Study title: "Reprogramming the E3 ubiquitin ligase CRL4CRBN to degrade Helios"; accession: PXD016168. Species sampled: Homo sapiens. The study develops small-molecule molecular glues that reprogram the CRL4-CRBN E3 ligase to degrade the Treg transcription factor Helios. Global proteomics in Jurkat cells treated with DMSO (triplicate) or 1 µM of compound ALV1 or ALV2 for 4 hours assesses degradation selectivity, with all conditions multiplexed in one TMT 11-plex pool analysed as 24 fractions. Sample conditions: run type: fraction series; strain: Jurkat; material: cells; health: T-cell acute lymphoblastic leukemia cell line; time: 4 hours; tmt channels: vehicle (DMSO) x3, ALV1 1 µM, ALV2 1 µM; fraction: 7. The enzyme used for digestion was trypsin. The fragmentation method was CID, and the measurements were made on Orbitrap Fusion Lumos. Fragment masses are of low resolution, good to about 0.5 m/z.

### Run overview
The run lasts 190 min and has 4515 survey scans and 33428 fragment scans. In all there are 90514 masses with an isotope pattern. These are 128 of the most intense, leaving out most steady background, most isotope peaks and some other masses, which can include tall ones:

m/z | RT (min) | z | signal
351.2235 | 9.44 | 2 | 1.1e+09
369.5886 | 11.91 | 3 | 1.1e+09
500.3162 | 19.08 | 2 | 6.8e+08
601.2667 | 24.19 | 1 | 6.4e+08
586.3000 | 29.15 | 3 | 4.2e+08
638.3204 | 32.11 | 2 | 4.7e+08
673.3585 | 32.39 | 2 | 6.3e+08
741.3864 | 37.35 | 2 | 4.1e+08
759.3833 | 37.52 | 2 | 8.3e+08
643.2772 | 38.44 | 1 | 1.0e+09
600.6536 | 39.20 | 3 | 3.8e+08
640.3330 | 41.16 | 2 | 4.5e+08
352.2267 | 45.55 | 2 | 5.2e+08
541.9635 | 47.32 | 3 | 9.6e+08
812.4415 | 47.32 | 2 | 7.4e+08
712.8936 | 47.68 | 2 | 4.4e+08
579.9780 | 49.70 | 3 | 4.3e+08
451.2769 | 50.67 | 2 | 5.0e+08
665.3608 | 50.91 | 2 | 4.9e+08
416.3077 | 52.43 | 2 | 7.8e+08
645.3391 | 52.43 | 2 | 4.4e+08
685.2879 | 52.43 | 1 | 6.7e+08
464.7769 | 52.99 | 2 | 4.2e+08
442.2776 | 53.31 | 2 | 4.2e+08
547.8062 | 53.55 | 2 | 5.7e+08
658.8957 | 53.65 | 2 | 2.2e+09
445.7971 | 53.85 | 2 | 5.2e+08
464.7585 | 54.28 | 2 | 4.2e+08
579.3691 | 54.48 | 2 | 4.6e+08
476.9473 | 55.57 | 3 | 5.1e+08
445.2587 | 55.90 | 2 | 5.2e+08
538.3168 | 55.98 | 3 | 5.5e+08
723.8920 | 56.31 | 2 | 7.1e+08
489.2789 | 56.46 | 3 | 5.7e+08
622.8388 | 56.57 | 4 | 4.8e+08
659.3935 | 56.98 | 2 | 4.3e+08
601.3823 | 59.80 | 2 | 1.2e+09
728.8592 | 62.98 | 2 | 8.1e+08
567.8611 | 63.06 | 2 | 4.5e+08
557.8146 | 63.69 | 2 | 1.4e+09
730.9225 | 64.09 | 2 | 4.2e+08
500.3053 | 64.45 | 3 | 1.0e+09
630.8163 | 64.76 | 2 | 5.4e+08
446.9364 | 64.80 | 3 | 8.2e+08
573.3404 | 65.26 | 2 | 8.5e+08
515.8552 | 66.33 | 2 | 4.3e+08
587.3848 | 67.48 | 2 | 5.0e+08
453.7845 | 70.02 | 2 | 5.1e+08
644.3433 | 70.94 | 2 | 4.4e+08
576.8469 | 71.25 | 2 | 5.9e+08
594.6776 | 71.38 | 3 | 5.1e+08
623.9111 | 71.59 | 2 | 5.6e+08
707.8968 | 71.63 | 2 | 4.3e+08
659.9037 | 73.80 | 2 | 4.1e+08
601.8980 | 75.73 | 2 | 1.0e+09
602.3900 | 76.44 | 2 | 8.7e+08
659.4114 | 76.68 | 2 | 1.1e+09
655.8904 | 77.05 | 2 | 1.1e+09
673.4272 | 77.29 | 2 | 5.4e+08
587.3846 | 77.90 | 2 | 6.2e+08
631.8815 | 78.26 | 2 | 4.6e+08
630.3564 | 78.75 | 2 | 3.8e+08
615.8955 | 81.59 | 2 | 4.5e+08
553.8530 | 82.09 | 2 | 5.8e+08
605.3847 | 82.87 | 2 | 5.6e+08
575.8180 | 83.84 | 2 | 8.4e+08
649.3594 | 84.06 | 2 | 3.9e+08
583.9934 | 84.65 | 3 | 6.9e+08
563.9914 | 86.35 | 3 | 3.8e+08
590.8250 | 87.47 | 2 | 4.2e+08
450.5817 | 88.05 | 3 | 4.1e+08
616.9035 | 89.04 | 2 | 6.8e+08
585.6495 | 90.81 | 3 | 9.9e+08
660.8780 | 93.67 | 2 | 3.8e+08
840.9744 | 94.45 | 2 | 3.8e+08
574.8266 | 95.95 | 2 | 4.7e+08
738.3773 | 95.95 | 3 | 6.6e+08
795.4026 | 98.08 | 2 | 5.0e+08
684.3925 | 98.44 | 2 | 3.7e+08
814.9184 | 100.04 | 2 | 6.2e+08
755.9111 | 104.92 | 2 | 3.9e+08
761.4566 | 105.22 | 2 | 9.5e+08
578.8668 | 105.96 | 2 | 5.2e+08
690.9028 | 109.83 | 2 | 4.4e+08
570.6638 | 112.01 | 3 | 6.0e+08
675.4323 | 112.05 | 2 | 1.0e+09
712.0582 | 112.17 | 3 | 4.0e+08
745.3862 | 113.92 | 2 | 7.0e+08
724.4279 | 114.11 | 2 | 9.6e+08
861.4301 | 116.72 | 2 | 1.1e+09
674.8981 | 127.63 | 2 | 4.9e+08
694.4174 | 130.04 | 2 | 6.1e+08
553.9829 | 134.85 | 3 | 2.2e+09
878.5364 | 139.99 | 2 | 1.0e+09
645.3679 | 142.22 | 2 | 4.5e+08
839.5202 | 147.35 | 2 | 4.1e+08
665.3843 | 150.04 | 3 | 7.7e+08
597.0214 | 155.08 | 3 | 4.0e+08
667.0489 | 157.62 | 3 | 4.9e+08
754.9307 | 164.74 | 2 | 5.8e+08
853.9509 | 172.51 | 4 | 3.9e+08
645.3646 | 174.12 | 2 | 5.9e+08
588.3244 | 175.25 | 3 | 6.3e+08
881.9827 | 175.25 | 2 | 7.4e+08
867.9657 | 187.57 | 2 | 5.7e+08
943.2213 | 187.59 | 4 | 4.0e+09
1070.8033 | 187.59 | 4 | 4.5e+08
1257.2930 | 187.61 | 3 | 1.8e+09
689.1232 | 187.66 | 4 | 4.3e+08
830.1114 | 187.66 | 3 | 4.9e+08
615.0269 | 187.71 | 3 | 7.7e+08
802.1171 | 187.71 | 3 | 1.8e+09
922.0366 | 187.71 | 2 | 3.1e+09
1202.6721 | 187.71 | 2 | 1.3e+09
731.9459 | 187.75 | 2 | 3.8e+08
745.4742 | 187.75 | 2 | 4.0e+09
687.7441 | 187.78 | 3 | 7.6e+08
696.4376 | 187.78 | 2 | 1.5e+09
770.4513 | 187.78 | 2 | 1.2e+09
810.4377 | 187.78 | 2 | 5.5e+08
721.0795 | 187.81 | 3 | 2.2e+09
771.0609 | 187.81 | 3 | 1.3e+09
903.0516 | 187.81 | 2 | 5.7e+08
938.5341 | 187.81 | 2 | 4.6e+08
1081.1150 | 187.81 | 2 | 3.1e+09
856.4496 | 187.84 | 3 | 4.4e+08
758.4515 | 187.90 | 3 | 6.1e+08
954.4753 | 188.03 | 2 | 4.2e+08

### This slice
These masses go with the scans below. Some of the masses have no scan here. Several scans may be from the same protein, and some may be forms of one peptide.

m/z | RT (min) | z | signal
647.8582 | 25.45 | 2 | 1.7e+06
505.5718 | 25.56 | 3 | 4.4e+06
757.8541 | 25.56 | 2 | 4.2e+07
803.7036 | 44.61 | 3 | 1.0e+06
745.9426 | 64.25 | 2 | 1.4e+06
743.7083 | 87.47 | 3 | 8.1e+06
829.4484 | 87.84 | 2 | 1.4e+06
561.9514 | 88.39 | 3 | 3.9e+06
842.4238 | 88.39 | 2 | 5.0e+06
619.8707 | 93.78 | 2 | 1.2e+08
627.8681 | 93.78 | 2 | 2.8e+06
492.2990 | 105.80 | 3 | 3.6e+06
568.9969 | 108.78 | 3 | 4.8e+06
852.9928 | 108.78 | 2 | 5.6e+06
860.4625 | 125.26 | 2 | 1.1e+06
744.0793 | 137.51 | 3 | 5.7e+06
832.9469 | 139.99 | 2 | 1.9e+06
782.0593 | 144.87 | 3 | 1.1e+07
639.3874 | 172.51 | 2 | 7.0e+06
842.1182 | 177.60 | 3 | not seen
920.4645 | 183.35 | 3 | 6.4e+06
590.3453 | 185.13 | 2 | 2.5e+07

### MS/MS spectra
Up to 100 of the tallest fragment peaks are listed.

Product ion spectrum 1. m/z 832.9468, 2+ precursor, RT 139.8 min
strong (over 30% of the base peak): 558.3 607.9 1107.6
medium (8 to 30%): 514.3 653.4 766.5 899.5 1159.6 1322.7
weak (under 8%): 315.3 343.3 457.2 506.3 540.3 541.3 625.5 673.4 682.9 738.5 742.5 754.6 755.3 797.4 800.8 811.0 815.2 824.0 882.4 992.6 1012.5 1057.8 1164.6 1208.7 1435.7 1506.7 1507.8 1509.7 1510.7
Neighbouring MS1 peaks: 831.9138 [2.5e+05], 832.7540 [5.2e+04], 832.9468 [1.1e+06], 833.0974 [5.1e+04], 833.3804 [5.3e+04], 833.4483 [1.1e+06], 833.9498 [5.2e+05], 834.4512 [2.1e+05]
Plausible peptides: {"[+229.1629]-LYFLPEDTPQGR": 0.99}
Source protein: AT-rich interactive domain-containing protein 5B (ARID5B, Q14865)
Ion assignments:
a1 315.3
b1 343.3
y4 457.2
b2 506.3
y5-H2O 540.3
y5 558.3
b3 653.4
y6 673.4
a4 738.5
b4 766.5
precursor-H2O++ 824.0
y8-NH3 882.4
y8 899.5
b6 992.6
y9 1012.5
b7 1107.6
y10 1159.6
b8 1208.7
y11 1322.7

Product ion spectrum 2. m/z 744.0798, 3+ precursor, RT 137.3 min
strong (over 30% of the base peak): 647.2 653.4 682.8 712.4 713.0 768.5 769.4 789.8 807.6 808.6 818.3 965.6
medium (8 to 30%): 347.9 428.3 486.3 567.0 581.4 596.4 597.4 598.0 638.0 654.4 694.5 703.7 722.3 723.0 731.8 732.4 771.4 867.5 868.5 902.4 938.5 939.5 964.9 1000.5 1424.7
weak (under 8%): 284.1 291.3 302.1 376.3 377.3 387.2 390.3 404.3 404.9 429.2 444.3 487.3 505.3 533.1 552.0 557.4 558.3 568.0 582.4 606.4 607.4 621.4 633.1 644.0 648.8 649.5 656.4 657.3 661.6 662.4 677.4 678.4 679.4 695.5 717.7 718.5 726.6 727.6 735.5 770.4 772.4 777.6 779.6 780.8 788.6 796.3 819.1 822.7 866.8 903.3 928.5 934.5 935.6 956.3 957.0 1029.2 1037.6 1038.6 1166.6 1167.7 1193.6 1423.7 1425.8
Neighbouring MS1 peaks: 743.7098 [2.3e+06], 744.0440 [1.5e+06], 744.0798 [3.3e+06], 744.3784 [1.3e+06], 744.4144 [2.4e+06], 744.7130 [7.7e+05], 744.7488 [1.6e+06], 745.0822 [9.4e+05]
Plausible peptides: {"[+229.1629]-TLHLLPC[+57.0215]EVAVDGPAPVGR": 0.99}
Source protein: Ribonuclease H2 subunit C (RNASEH2C, Q8TDP1)
Ion assignments:
b4++ 347.9
y4 428.3
y4 M+1 429.2
b2 444.3
b3 581.4
b3 M+1 582.4
y6 596.4
b9-H2O++ 638.0
b9++ 647.2
y7 653.4
y7 M+1 654.4
b10++ 682.8
b4 694.5
b4 M+1 695.5
y14++ 712.4
b11-H2O++ 723.0
b11++ 731.8
y8 768.5
b12++ 789.8
b5 807.6
b5 M+1 808.6
b13++ 818.3
y9 867.5
y9 M+1 868.5
b15++ 902.4
y10 938.5
y10 M+1 939.5
y11 1037.6
y12 1166.6
b8 1193.6
y14 1423.7

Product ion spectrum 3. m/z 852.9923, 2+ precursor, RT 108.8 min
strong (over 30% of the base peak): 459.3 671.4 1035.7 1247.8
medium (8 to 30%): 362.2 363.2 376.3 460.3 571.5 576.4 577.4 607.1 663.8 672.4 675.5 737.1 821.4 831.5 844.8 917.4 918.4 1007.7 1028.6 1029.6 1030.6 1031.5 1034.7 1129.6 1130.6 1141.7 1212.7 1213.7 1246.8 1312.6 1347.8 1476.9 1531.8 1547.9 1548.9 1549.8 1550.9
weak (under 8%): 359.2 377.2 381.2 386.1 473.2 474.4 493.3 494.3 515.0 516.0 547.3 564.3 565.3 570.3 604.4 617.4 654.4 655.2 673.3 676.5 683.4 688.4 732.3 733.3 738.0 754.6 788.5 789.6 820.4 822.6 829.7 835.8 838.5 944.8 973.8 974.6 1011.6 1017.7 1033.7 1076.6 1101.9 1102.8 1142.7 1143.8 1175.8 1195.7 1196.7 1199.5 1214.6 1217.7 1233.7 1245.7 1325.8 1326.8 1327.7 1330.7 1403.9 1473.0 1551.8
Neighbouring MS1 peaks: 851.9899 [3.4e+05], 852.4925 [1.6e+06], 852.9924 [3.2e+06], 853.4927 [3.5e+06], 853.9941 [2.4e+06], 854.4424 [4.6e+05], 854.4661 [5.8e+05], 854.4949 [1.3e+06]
Plausible peptides: {"[+229.1629]-ENMQNAIVSIK[+229.1629]": 0.90}
Source protein: Inactive phospholipase C-like protein 1 (PLCL1, Q15111)
Ion assignments:
y1 376.3
b2 473.2
y3 576.4
b3 604.4
y4 675.5
y4 M+1 676.5
b4 732.3
y5 788.5
b6 917.4
y7 973.8
b8 1129.6
b9-NH3 1199.5
b10-NH3 1312.6

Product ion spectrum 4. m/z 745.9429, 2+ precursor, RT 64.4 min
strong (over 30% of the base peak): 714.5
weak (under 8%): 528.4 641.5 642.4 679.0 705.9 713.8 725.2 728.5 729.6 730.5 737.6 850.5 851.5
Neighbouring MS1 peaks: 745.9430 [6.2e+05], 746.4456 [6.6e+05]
Plausible peptides: {"[+229.1629]-GQLINVM[+15.9949]NK[+229.1629]": 0.90}
Source protein: Intersectin-2 (ITSN2, Q9NZM3)
Ion assignments: none made

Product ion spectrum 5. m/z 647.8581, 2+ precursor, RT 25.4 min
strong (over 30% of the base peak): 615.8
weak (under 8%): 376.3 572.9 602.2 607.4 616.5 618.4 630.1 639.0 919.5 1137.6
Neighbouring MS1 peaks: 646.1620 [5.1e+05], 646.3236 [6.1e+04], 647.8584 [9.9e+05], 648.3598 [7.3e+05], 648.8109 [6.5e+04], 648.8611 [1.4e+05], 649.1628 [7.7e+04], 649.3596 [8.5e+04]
Plausible peptides: {"[+229.1629]-GNM[+15.9949]ELEK[+229.1629]": 0.90}
Source protein: Intersectin-2 (ITSN2, Q9NZM3)
Ion assignments:
y1 376.3
y3 618.4
precursor-H2O++ 639.0
b6 919.5

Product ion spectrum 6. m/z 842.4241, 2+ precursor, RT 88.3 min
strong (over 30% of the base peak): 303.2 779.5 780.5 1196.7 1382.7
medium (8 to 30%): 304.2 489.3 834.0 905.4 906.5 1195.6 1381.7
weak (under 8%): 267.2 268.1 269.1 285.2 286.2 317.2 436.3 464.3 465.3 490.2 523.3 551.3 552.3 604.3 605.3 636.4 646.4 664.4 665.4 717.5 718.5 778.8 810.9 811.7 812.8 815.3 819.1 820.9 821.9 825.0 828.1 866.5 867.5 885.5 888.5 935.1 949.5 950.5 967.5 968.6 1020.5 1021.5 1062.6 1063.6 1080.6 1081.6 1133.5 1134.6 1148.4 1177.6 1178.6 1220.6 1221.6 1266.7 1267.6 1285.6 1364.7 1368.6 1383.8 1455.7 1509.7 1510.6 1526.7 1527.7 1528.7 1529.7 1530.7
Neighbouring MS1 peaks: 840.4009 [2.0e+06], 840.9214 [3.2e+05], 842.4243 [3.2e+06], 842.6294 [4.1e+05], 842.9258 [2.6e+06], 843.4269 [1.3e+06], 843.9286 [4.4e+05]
Plausible peptides: {"[+229.1629]-SFSLDSTIDADQR": 0.99}
Source protein: Zinc finger protein 655 (ZNF655, Q8N720)
Ion assignments:
y2-H2O 285.2
y2-NH3 286.2
y2 303.2
b1 317.2
a2 436.3
b2 464.3
b2 M+1 465.3
y4 489.3
y4 M+1 490.2
a3 523.3
b3 551.3
y5 604.3
b4-H2O 646.4
b4 664.4
b4 M+1 665.4
b5 779.5
b6 866.5
y8 905.4
b7-H2O 949.5
b7 967.5
y9 1020.5
b8-H2O 1062.6
b8-NH3 1063.6
b8 1080.6
b9-H2O 1177.6
b9 1195.6
y11 1220.6
b10 1266.7
b11 1381.7
b12 1509.7

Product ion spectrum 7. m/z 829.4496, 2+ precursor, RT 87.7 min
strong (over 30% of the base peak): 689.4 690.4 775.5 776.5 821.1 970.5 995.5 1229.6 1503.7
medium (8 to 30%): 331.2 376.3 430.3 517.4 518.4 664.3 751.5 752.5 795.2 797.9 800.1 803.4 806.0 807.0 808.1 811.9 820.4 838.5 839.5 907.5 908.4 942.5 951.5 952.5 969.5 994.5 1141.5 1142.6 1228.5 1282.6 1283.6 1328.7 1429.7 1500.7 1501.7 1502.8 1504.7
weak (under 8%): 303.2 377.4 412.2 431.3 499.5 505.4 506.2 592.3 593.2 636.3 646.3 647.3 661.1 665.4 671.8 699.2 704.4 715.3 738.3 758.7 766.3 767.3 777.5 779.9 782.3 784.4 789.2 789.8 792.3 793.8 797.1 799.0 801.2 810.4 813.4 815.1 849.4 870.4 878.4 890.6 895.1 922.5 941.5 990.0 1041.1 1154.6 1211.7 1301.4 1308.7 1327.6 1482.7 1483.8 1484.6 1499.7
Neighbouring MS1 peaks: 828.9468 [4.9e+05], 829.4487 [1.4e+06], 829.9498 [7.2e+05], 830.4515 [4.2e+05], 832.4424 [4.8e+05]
Plausible peptides: {"[+229.1629]-TVSFSSMPSEK[+229.1629]": 0.99}
Source protein: Inactive phospholipase C-like protein 1 (PLCL1, Q15111)
Ion assignments:
a1 303.2
b1 331.2
y1 376.3
y1 M+1 377.4
b2-H2O 412.2
b2 430.3
b2 M+1 431.3
b3-H2O 499.5
y2 505.4
b3 517.4
y3 592.3
b4-H2O 646.3
b4-H2O M+1 647.3
b4 664.3
b4 M+1 665.4
y4 689.4
b5 751.5
y5-NH3 803.4
b6 838.5
y6 907.5
y6 M+1 908.4
a7 941.5
b7-H2O 951.5
b7 969.5
y7 994.5
y8 1141.5
y9-NH3 1211.7
y9 1228.5
b10 1282.6
y10 1327.6

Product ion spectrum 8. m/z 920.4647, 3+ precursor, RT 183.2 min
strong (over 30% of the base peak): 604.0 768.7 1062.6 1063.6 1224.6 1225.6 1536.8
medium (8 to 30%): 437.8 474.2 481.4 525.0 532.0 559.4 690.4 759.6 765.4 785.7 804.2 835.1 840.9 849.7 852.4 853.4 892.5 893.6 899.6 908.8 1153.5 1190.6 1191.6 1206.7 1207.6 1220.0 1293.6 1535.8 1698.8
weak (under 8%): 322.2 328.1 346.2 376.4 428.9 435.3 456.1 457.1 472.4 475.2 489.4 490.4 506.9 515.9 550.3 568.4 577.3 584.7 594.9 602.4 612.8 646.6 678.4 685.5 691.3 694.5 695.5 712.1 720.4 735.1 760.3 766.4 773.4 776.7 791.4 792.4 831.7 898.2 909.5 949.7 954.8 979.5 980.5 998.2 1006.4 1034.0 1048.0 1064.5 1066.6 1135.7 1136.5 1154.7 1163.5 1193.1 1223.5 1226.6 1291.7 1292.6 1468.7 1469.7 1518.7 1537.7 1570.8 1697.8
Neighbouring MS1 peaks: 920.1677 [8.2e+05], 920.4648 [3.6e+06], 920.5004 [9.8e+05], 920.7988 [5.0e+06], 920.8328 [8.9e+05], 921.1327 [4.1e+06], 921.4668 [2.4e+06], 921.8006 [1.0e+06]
Plausible peptides: {"[+229.1629]-MSEITTSSSAPFTQPLSSNEIFR": 0.99}
Source protein: DNA-directed RNA polymerase III subunit RPC3 (POLR3C, Q9BUI4)
Ion assignments:
y2 322.2
y3 435.3
y9++ 532.0
b3 577.3
y11++ 646.6
y5 678.4
b4 690.4
b4 M+1 691.3
b12++ 735.1
y13-H2O++ 759.6
y6 765.4
y6 M+1 766.4
y13++ 768.7
b5-H2O 773.4
b13++ 785.7
b5 791.4
b5 M+1 792.4
y14++ 804.2
b14++ 849.7
y7 852.4
y7 M+1 853.4
b6 892.5
b15++ 898.2
b7 979.5
b7 M+1 980.5
b17++ 998.2
y9 1062.6
y9 M+1 1063.6
b8 1066.6
b9 1153.5
b9 M+1 1154.7
y10 1190.6
y10 M+1 1191.6
b10-H2O 1206.7
b10-H2O M+1 1207.6
b21++ 1220.0
b10 1224.6
b10 M+1 1225.6
y11 1291.7
b12 1468.7
b12 M+1 1469.7
y13 1535.8
b14 1697.8

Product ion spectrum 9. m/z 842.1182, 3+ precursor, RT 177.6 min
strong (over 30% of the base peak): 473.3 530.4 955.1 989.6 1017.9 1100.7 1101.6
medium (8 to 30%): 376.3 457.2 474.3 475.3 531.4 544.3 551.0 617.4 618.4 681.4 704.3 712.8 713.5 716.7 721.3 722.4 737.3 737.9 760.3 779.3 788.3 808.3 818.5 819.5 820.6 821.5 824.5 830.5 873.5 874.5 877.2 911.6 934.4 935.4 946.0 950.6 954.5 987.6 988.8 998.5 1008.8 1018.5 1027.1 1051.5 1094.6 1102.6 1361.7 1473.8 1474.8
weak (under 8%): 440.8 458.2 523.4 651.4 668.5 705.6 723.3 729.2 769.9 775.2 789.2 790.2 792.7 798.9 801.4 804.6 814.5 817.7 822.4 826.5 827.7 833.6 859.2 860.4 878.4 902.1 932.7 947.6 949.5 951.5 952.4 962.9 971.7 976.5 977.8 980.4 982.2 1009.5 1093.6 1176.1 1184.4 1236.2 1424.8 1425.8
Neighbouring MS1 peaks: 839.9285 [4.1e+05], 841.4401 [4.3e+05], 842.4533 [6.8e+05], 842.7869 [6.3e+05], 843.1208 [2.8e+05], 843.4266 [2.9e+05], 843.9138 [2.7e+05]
Plausible peptides: {"[+229.1629]-SVQTDINLPYLTMDSSGPK[+229.1629]": 0.99}
Source protein: Stress-70 protein, mitochondrial (HSPA9, P38646)
Ion assignments:
y1 376.3
y2 473.3
y2 M+1 474.3
y3 530.4
y3 M+1 531.4
b3 544.3
y4 617.4
y4 M+1 618.4
b10++ 681.4
y5 704.3
y11++ 712.8
b11++ 737.3
y6-H2O 801.4
y6 819.5
y6 M+1 820.6
y13++ 826.5
b6 873.5
b14-H2O++ 902.1
y7 950.6
y7 M+1 951.5
b15++ 954.5
b7 987.6
b17-H2O++ 1017.9
y8 1051.5
b8 1100.7
b8 M+1 1101.6
y11 1424.8
b11 1473.8

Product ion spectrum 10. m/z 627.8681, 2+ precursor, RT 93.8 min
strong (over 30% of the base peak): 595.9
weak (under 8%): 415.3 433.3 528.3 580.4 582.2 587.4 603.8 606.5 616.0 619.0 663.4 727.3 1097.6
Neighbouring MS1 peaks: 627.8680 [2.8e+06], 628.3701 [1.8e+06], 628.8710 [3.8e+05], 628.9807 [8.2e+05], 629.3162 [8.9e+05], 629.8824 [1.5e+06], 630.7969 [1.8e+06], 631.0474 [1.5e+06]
Plausible peptides: {"[+229.1629]-NAIM[+15.9949]FGK[+229.1629]": 0.90}
Source protein: FACT complex subunit SPT16 (SUPT16H, Q9Y5B9)
Ion assignments:
y2 433.3
b3 528.3
y3 580.4
precursor-H2O++ 619.0

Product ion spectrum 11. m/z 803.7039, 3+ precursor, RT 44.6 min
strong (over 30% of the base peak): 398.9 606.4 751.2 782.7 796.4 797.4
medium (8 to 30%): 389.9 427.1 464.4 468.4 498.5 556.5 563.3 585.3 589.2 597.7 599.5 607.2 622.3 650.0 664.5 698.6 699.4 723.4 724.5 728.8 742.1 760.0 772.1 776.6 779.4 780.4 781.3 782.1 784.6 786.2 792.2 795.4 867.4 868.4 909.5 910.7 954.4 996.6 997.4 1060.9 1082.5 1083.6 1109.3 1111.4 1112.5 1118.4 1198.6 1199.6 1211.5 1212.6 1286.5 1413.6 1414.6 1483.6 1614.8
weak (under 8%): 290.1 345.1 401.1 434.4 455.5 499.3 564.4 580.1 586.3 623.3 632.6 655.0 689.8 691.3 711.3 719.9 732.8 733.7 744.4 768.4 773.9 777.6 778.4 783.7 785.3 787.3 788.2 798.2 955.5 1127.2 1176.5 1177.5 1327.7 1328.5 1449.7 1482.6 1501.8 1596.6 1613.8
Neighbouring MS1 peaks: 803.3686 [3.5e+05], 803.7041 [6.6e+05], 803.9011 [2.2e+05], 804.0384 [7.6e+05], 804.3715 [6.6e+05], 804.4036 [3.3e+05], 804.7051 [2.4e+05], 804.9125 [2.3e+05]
Plausible peptides: {"[+229.1629]-FSVC[+57.0215]GSSQESDSLPNSAHDR": 0.99}
Source protein: Fidgetin-like protein 1 (FIGNL1, Q6PIW4)
Ion assignments:
y2 290.1
y7++ 398.9
y3 427.1
y8++ 455.5
b2 464.4
y10++ 556.5
b3 563.3
b3 M+1 564.4
y5 585.3
y5 M+1 586.3
b9++ 606.4
b10++ 650.0
y12++ 664.5
b4 723.4
b4 M+1 724.5
y13++ 728.8
b12++ 751.2
y14++ 772.1
y7-H2O 778.4
b5 780.4
b5 M+1 781.3
y7 796.4
y7 M+1 797.4
b6 867.4
b6 M+1 868.4
y8 909.5
b7 954.4
b7 M+1 955.5
y9 996.6
b18++ 1060.9
b8 1082.5
b8 M+1 1083.6
y10 1111.4
b19++ 1118.4
y11 1198.6
y11 M+1 1199.6
b9 1211.5
b9 M+1 1212.6
y12 1327.7
b11 1413.6
b12-H2O 1482.6
b12-NH3 1483.6
b13 1613.8

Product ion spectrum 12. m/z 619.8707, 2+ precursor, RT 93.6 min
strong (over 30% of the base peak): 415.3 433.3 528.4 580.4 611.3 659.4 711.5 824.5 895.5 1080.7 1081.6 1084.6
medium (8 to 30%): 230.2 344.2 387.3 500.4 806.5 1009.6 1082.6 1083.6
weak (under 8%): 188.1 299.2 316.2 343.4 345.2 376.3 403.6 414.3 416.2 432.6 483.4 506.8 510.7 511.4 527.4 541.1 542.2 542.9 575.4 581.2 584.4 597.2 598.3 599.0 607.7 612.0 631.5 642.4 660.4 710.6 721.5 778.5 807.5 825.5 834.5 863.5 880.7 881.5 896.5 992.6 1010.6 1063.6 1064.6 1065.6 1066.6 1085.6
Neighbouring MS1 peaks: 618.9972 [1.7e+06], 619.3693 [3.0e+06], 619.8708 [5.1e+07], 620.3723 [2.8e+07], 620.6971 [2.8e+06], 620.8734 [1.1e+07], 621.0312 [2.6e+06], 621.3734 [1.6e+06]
Relative to scan 10, this peptide measures about 15.99 Da lighter. The peaks in common include scan 10's b3, y2 and y3.
Plausible peptides: {"[+229.1629]-NAIMFGK[+229.1629]": 0.99}
Source protein: FACT complex subunit SPT16 (SUPT16H, Q9Y5B9)
Ion assignments:
a1 316.2
b1 344.2
y1 376.3
a2 387.3
b2 415.3
y2 433.3
a3 500.4
b3-NH3 511.4
b3 528.4
y3 580.4
y3 M+1 581.2
precursor-H2O++ 611.3
a4 631.5
b4 659.4
b4 M+1 660.4
y4 711.5
a5 778.5
b5 806.5
y5 824.5
y5 M+1 825.5
b6 863.5
y6 895.5
y6 M+1 896.5

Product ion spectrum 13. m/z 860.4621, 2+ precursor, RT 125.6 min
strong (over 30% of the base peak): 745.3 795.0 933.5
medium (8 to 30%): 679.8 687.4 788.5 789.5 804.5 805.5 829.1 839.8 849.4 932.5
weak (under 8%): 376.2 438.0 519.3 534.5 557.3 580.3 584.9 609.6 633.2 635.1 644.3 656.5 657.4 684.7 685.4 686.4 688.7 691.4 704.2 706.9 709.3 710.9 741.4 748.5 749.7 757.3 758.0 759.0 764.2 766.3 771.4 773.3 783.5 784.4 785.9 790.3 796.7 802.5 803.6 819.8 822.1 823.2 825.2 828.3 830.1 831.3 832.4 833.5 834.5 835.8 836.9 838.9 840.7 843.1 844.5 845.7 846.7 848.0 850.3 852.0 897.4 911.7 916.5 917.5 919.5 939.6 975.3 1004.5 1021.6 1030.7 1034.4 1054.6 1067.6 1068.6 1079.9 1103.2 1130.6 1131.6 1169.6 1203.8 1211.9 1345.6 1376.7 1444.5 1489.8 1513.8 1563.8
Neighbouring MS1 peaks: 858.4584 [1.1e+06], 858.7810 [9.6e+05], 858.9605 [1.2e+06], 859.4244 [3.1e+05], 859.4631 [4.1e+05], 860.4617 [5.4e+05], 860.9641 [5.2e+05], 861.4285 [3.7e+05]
Plausible peptides: {"[+229.1629]-STC[+57.0215]LLQPTSSALVN": 0.35}
Source protein: FACT complex subunit SPT16 (SUPT16H, Q9Y5B9), if the peptide is right
Ion assignments:
y8 788.5
b5 804.5
y9 916.5
b6 932.5
b8 1130.6

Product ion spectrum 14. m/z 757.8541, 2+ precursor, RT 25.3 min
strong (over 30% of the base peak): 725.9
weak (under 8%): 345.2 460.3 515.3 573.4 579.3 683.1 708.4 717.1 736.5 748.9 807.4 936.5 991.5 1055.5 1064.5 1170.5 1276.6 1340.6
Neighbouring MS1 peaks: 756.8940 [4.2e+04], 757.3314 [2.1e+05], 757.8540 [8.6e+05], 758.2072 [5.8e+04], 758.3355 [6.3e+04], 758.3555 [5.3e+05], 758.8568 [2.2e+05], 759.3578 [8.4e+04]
Plausible peptides: {"[+229.1629]-DDLYAEQM[+15.9949]ER": 0.99}
Source protein: FACT complex subunit SPT16 (SUPT16H, Q9Y5B9)
Ion assignments:
b1 345.2
b2 460.3
b3 573.4
y4 579.3
b4 736.5
precursor-H2O++ 748.9
b5 807.4
b6 936.5
y8 1055.5
b7 1064.5
b9 1340.6

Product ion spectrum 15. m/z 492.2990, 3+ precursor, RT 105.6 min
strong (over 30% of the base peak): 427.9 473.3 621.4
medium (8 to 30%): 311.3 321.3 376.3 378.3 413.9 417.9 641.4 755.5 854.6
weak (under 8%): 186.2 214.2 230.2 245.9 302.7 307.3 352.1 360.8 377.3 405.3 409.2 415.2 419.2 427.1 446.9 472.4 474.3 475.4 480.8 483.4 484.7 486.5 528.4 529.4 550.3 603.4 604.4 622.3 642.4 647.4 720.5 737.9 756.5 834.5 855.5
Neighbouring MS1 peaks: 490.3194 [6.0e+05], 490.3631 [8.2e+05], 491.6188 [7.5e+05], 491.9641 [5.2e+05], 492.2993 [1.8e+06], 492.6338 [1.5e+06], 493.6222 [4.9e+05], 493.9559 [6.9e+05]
Plausible peptides: {"[+229.1629]-GQLINVMNK[+229.1629]": 0.99}
Source protein: Intersectin-2 (ITSN2, Q9NZM3)
Ion assignments:
y3++ 311.3
b4++ 321.3
y4++ 360.8
y1 376.3
y1 M+1 377.3
b5++ 378.3
y5++ 417.9
b6++ 427.9
y2-H2O 472.4
y2-NH3 473.3
b3 528.4
b3 M+1 529.4
b8++ 550.3
y3-H2O 603.4
y3-NH3 604.4
y3 621.4
y3 M+1 622.3
b4 641.4
b4 M+1 642.4
y4 720.5
b5 755.5
b5 M+1 756.5
y5 834.5
b6 854.6
b6 M+1 855.5

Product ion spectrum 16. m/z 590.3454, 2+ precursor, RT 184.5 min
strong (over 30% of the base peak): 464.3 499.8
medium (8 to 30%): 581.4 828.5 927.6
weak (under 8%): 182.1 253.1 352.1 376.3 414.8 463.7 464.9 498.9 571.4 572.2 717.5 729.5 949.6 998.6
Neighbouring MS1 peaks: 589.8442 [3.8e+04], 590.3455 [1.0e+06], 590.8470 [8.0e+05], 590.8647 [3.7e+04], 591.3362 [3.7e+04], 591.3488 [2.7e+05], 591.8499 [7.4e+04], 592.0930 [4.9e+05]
Plausible peptides: {"[+229.1629]-IDISAVVAY": 0.99}
Source protein: FACT complex subunit SPT16 (SUPT16H, Q9Y5B9)
Ion assignments:
y1 182.1
y2 253.1
y3 352.1
b3 571.4
precursor-H2O++ 581.4
b5 729.5
b6 828.5
b7 927.6
b8 998.6

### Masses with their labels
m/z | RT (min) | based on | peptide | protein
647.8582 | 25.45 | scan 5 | [+229.1629]-GNM[+15.9949]ELEK[+229.1629] | ITSN2
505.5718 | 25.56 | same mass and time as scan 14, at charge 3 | [+229.1629]-DDLYAEQM[+15.9949]ER | SUPT16H
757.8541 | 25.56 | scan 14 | [+229.1629]-DDLYAEQM[+15.9949]ER | SUPT16H
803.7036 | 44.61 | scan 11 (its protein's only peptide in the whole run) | [+229.1629]-FSVC[+57.0215]GSSQESDSLPNSAHDR | FIGNL1 (rests on one peptide)
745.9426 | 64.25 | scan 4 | [+229.1629]-GQLINVM[+15.9949]NK[+229.1629] | ITSN2
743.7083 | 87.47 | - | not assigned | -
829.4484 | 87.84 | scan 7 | [+229.1629]-TVSFSSMPSEK[+229.1629] | PLCL1
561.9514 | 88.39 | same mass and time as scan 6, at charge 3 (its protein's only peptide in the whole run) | [+229.1629]-SFSLDSTIDADQR | ZNF655 (rests on one peptide)
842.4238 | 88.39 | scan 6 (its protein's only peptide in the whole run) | [+229.1629]-SFSLDSTIDADQR | ZNF655 (rests on one peptide)
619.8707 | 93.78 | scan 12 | [+229.1629]-NAIMFGK[+229.1629] | SUPT16H
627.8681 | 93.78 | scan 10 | [+229.1629]-NAIM[+15.9949]FGK[+229.1629] | SUPT16H
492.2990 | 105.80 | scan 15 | [+229.1629]-GQLINVMNK[+229.1629] | ITSN2
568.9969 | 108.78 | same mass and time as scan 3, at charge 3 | [+229.1629]-ENMQNAIVSIK[+229.1629] | PLCL1
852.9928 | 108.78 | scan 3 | [+229.1629]-ENMQNAIVSIK[+229.1629] | PLCL1
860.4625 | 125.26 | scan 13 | [+229.1629]-STC[+57.0215]LLQPTSSALVN (only a guess) | SUPT16H, if the peptide is right
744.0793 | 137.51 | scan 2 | [+229.1629]-TLHLLPC[+57.0215]EVAVDGPAPVGR | RNASEH2C
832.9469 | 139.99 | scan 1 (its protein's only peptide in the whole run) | [+229.1629]-LYFLPEDTPQGR | ARID5B (rests on one peptide)
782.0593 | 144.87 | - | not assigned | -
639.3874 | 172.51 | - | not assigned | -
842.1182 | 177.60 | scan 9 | [+229.1629]-SVQTDINLPYLTMDSSGPK[+229.1629] | HSPA9
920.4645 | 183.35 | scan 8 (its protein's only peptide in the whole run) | [+229.1629]-MSEITTSSSAPFTQPLSSNEIFR | POLR3C (rests on one peptide)
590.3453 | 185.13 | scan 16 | [+229.1629]-IDISAVVAY | SUPT16H

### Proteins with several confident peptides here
- Scans 3 and 7: 2 peptides of Inactive phospholipase C-like protein 1 (PLCL1, Q15111). These scans cover residues 93-103 and 902-912 of its 1095 residues.
- Scans 4, 5 and 15: 2 peptides of Intersectin-2 (ITSN2, Q9NZM3). These scans cover residues 374-380 and 1151-1159 of its 1697 residues.
- Scans 10, 12, 14 and 16: 3 peptides of FACT complex subunit SPT16 (SUPT16H, Q9Y5B9). These scans cover residues 162-170, 726-732 and 761-770 of its 1047 residues. Scan 13 may belong here too.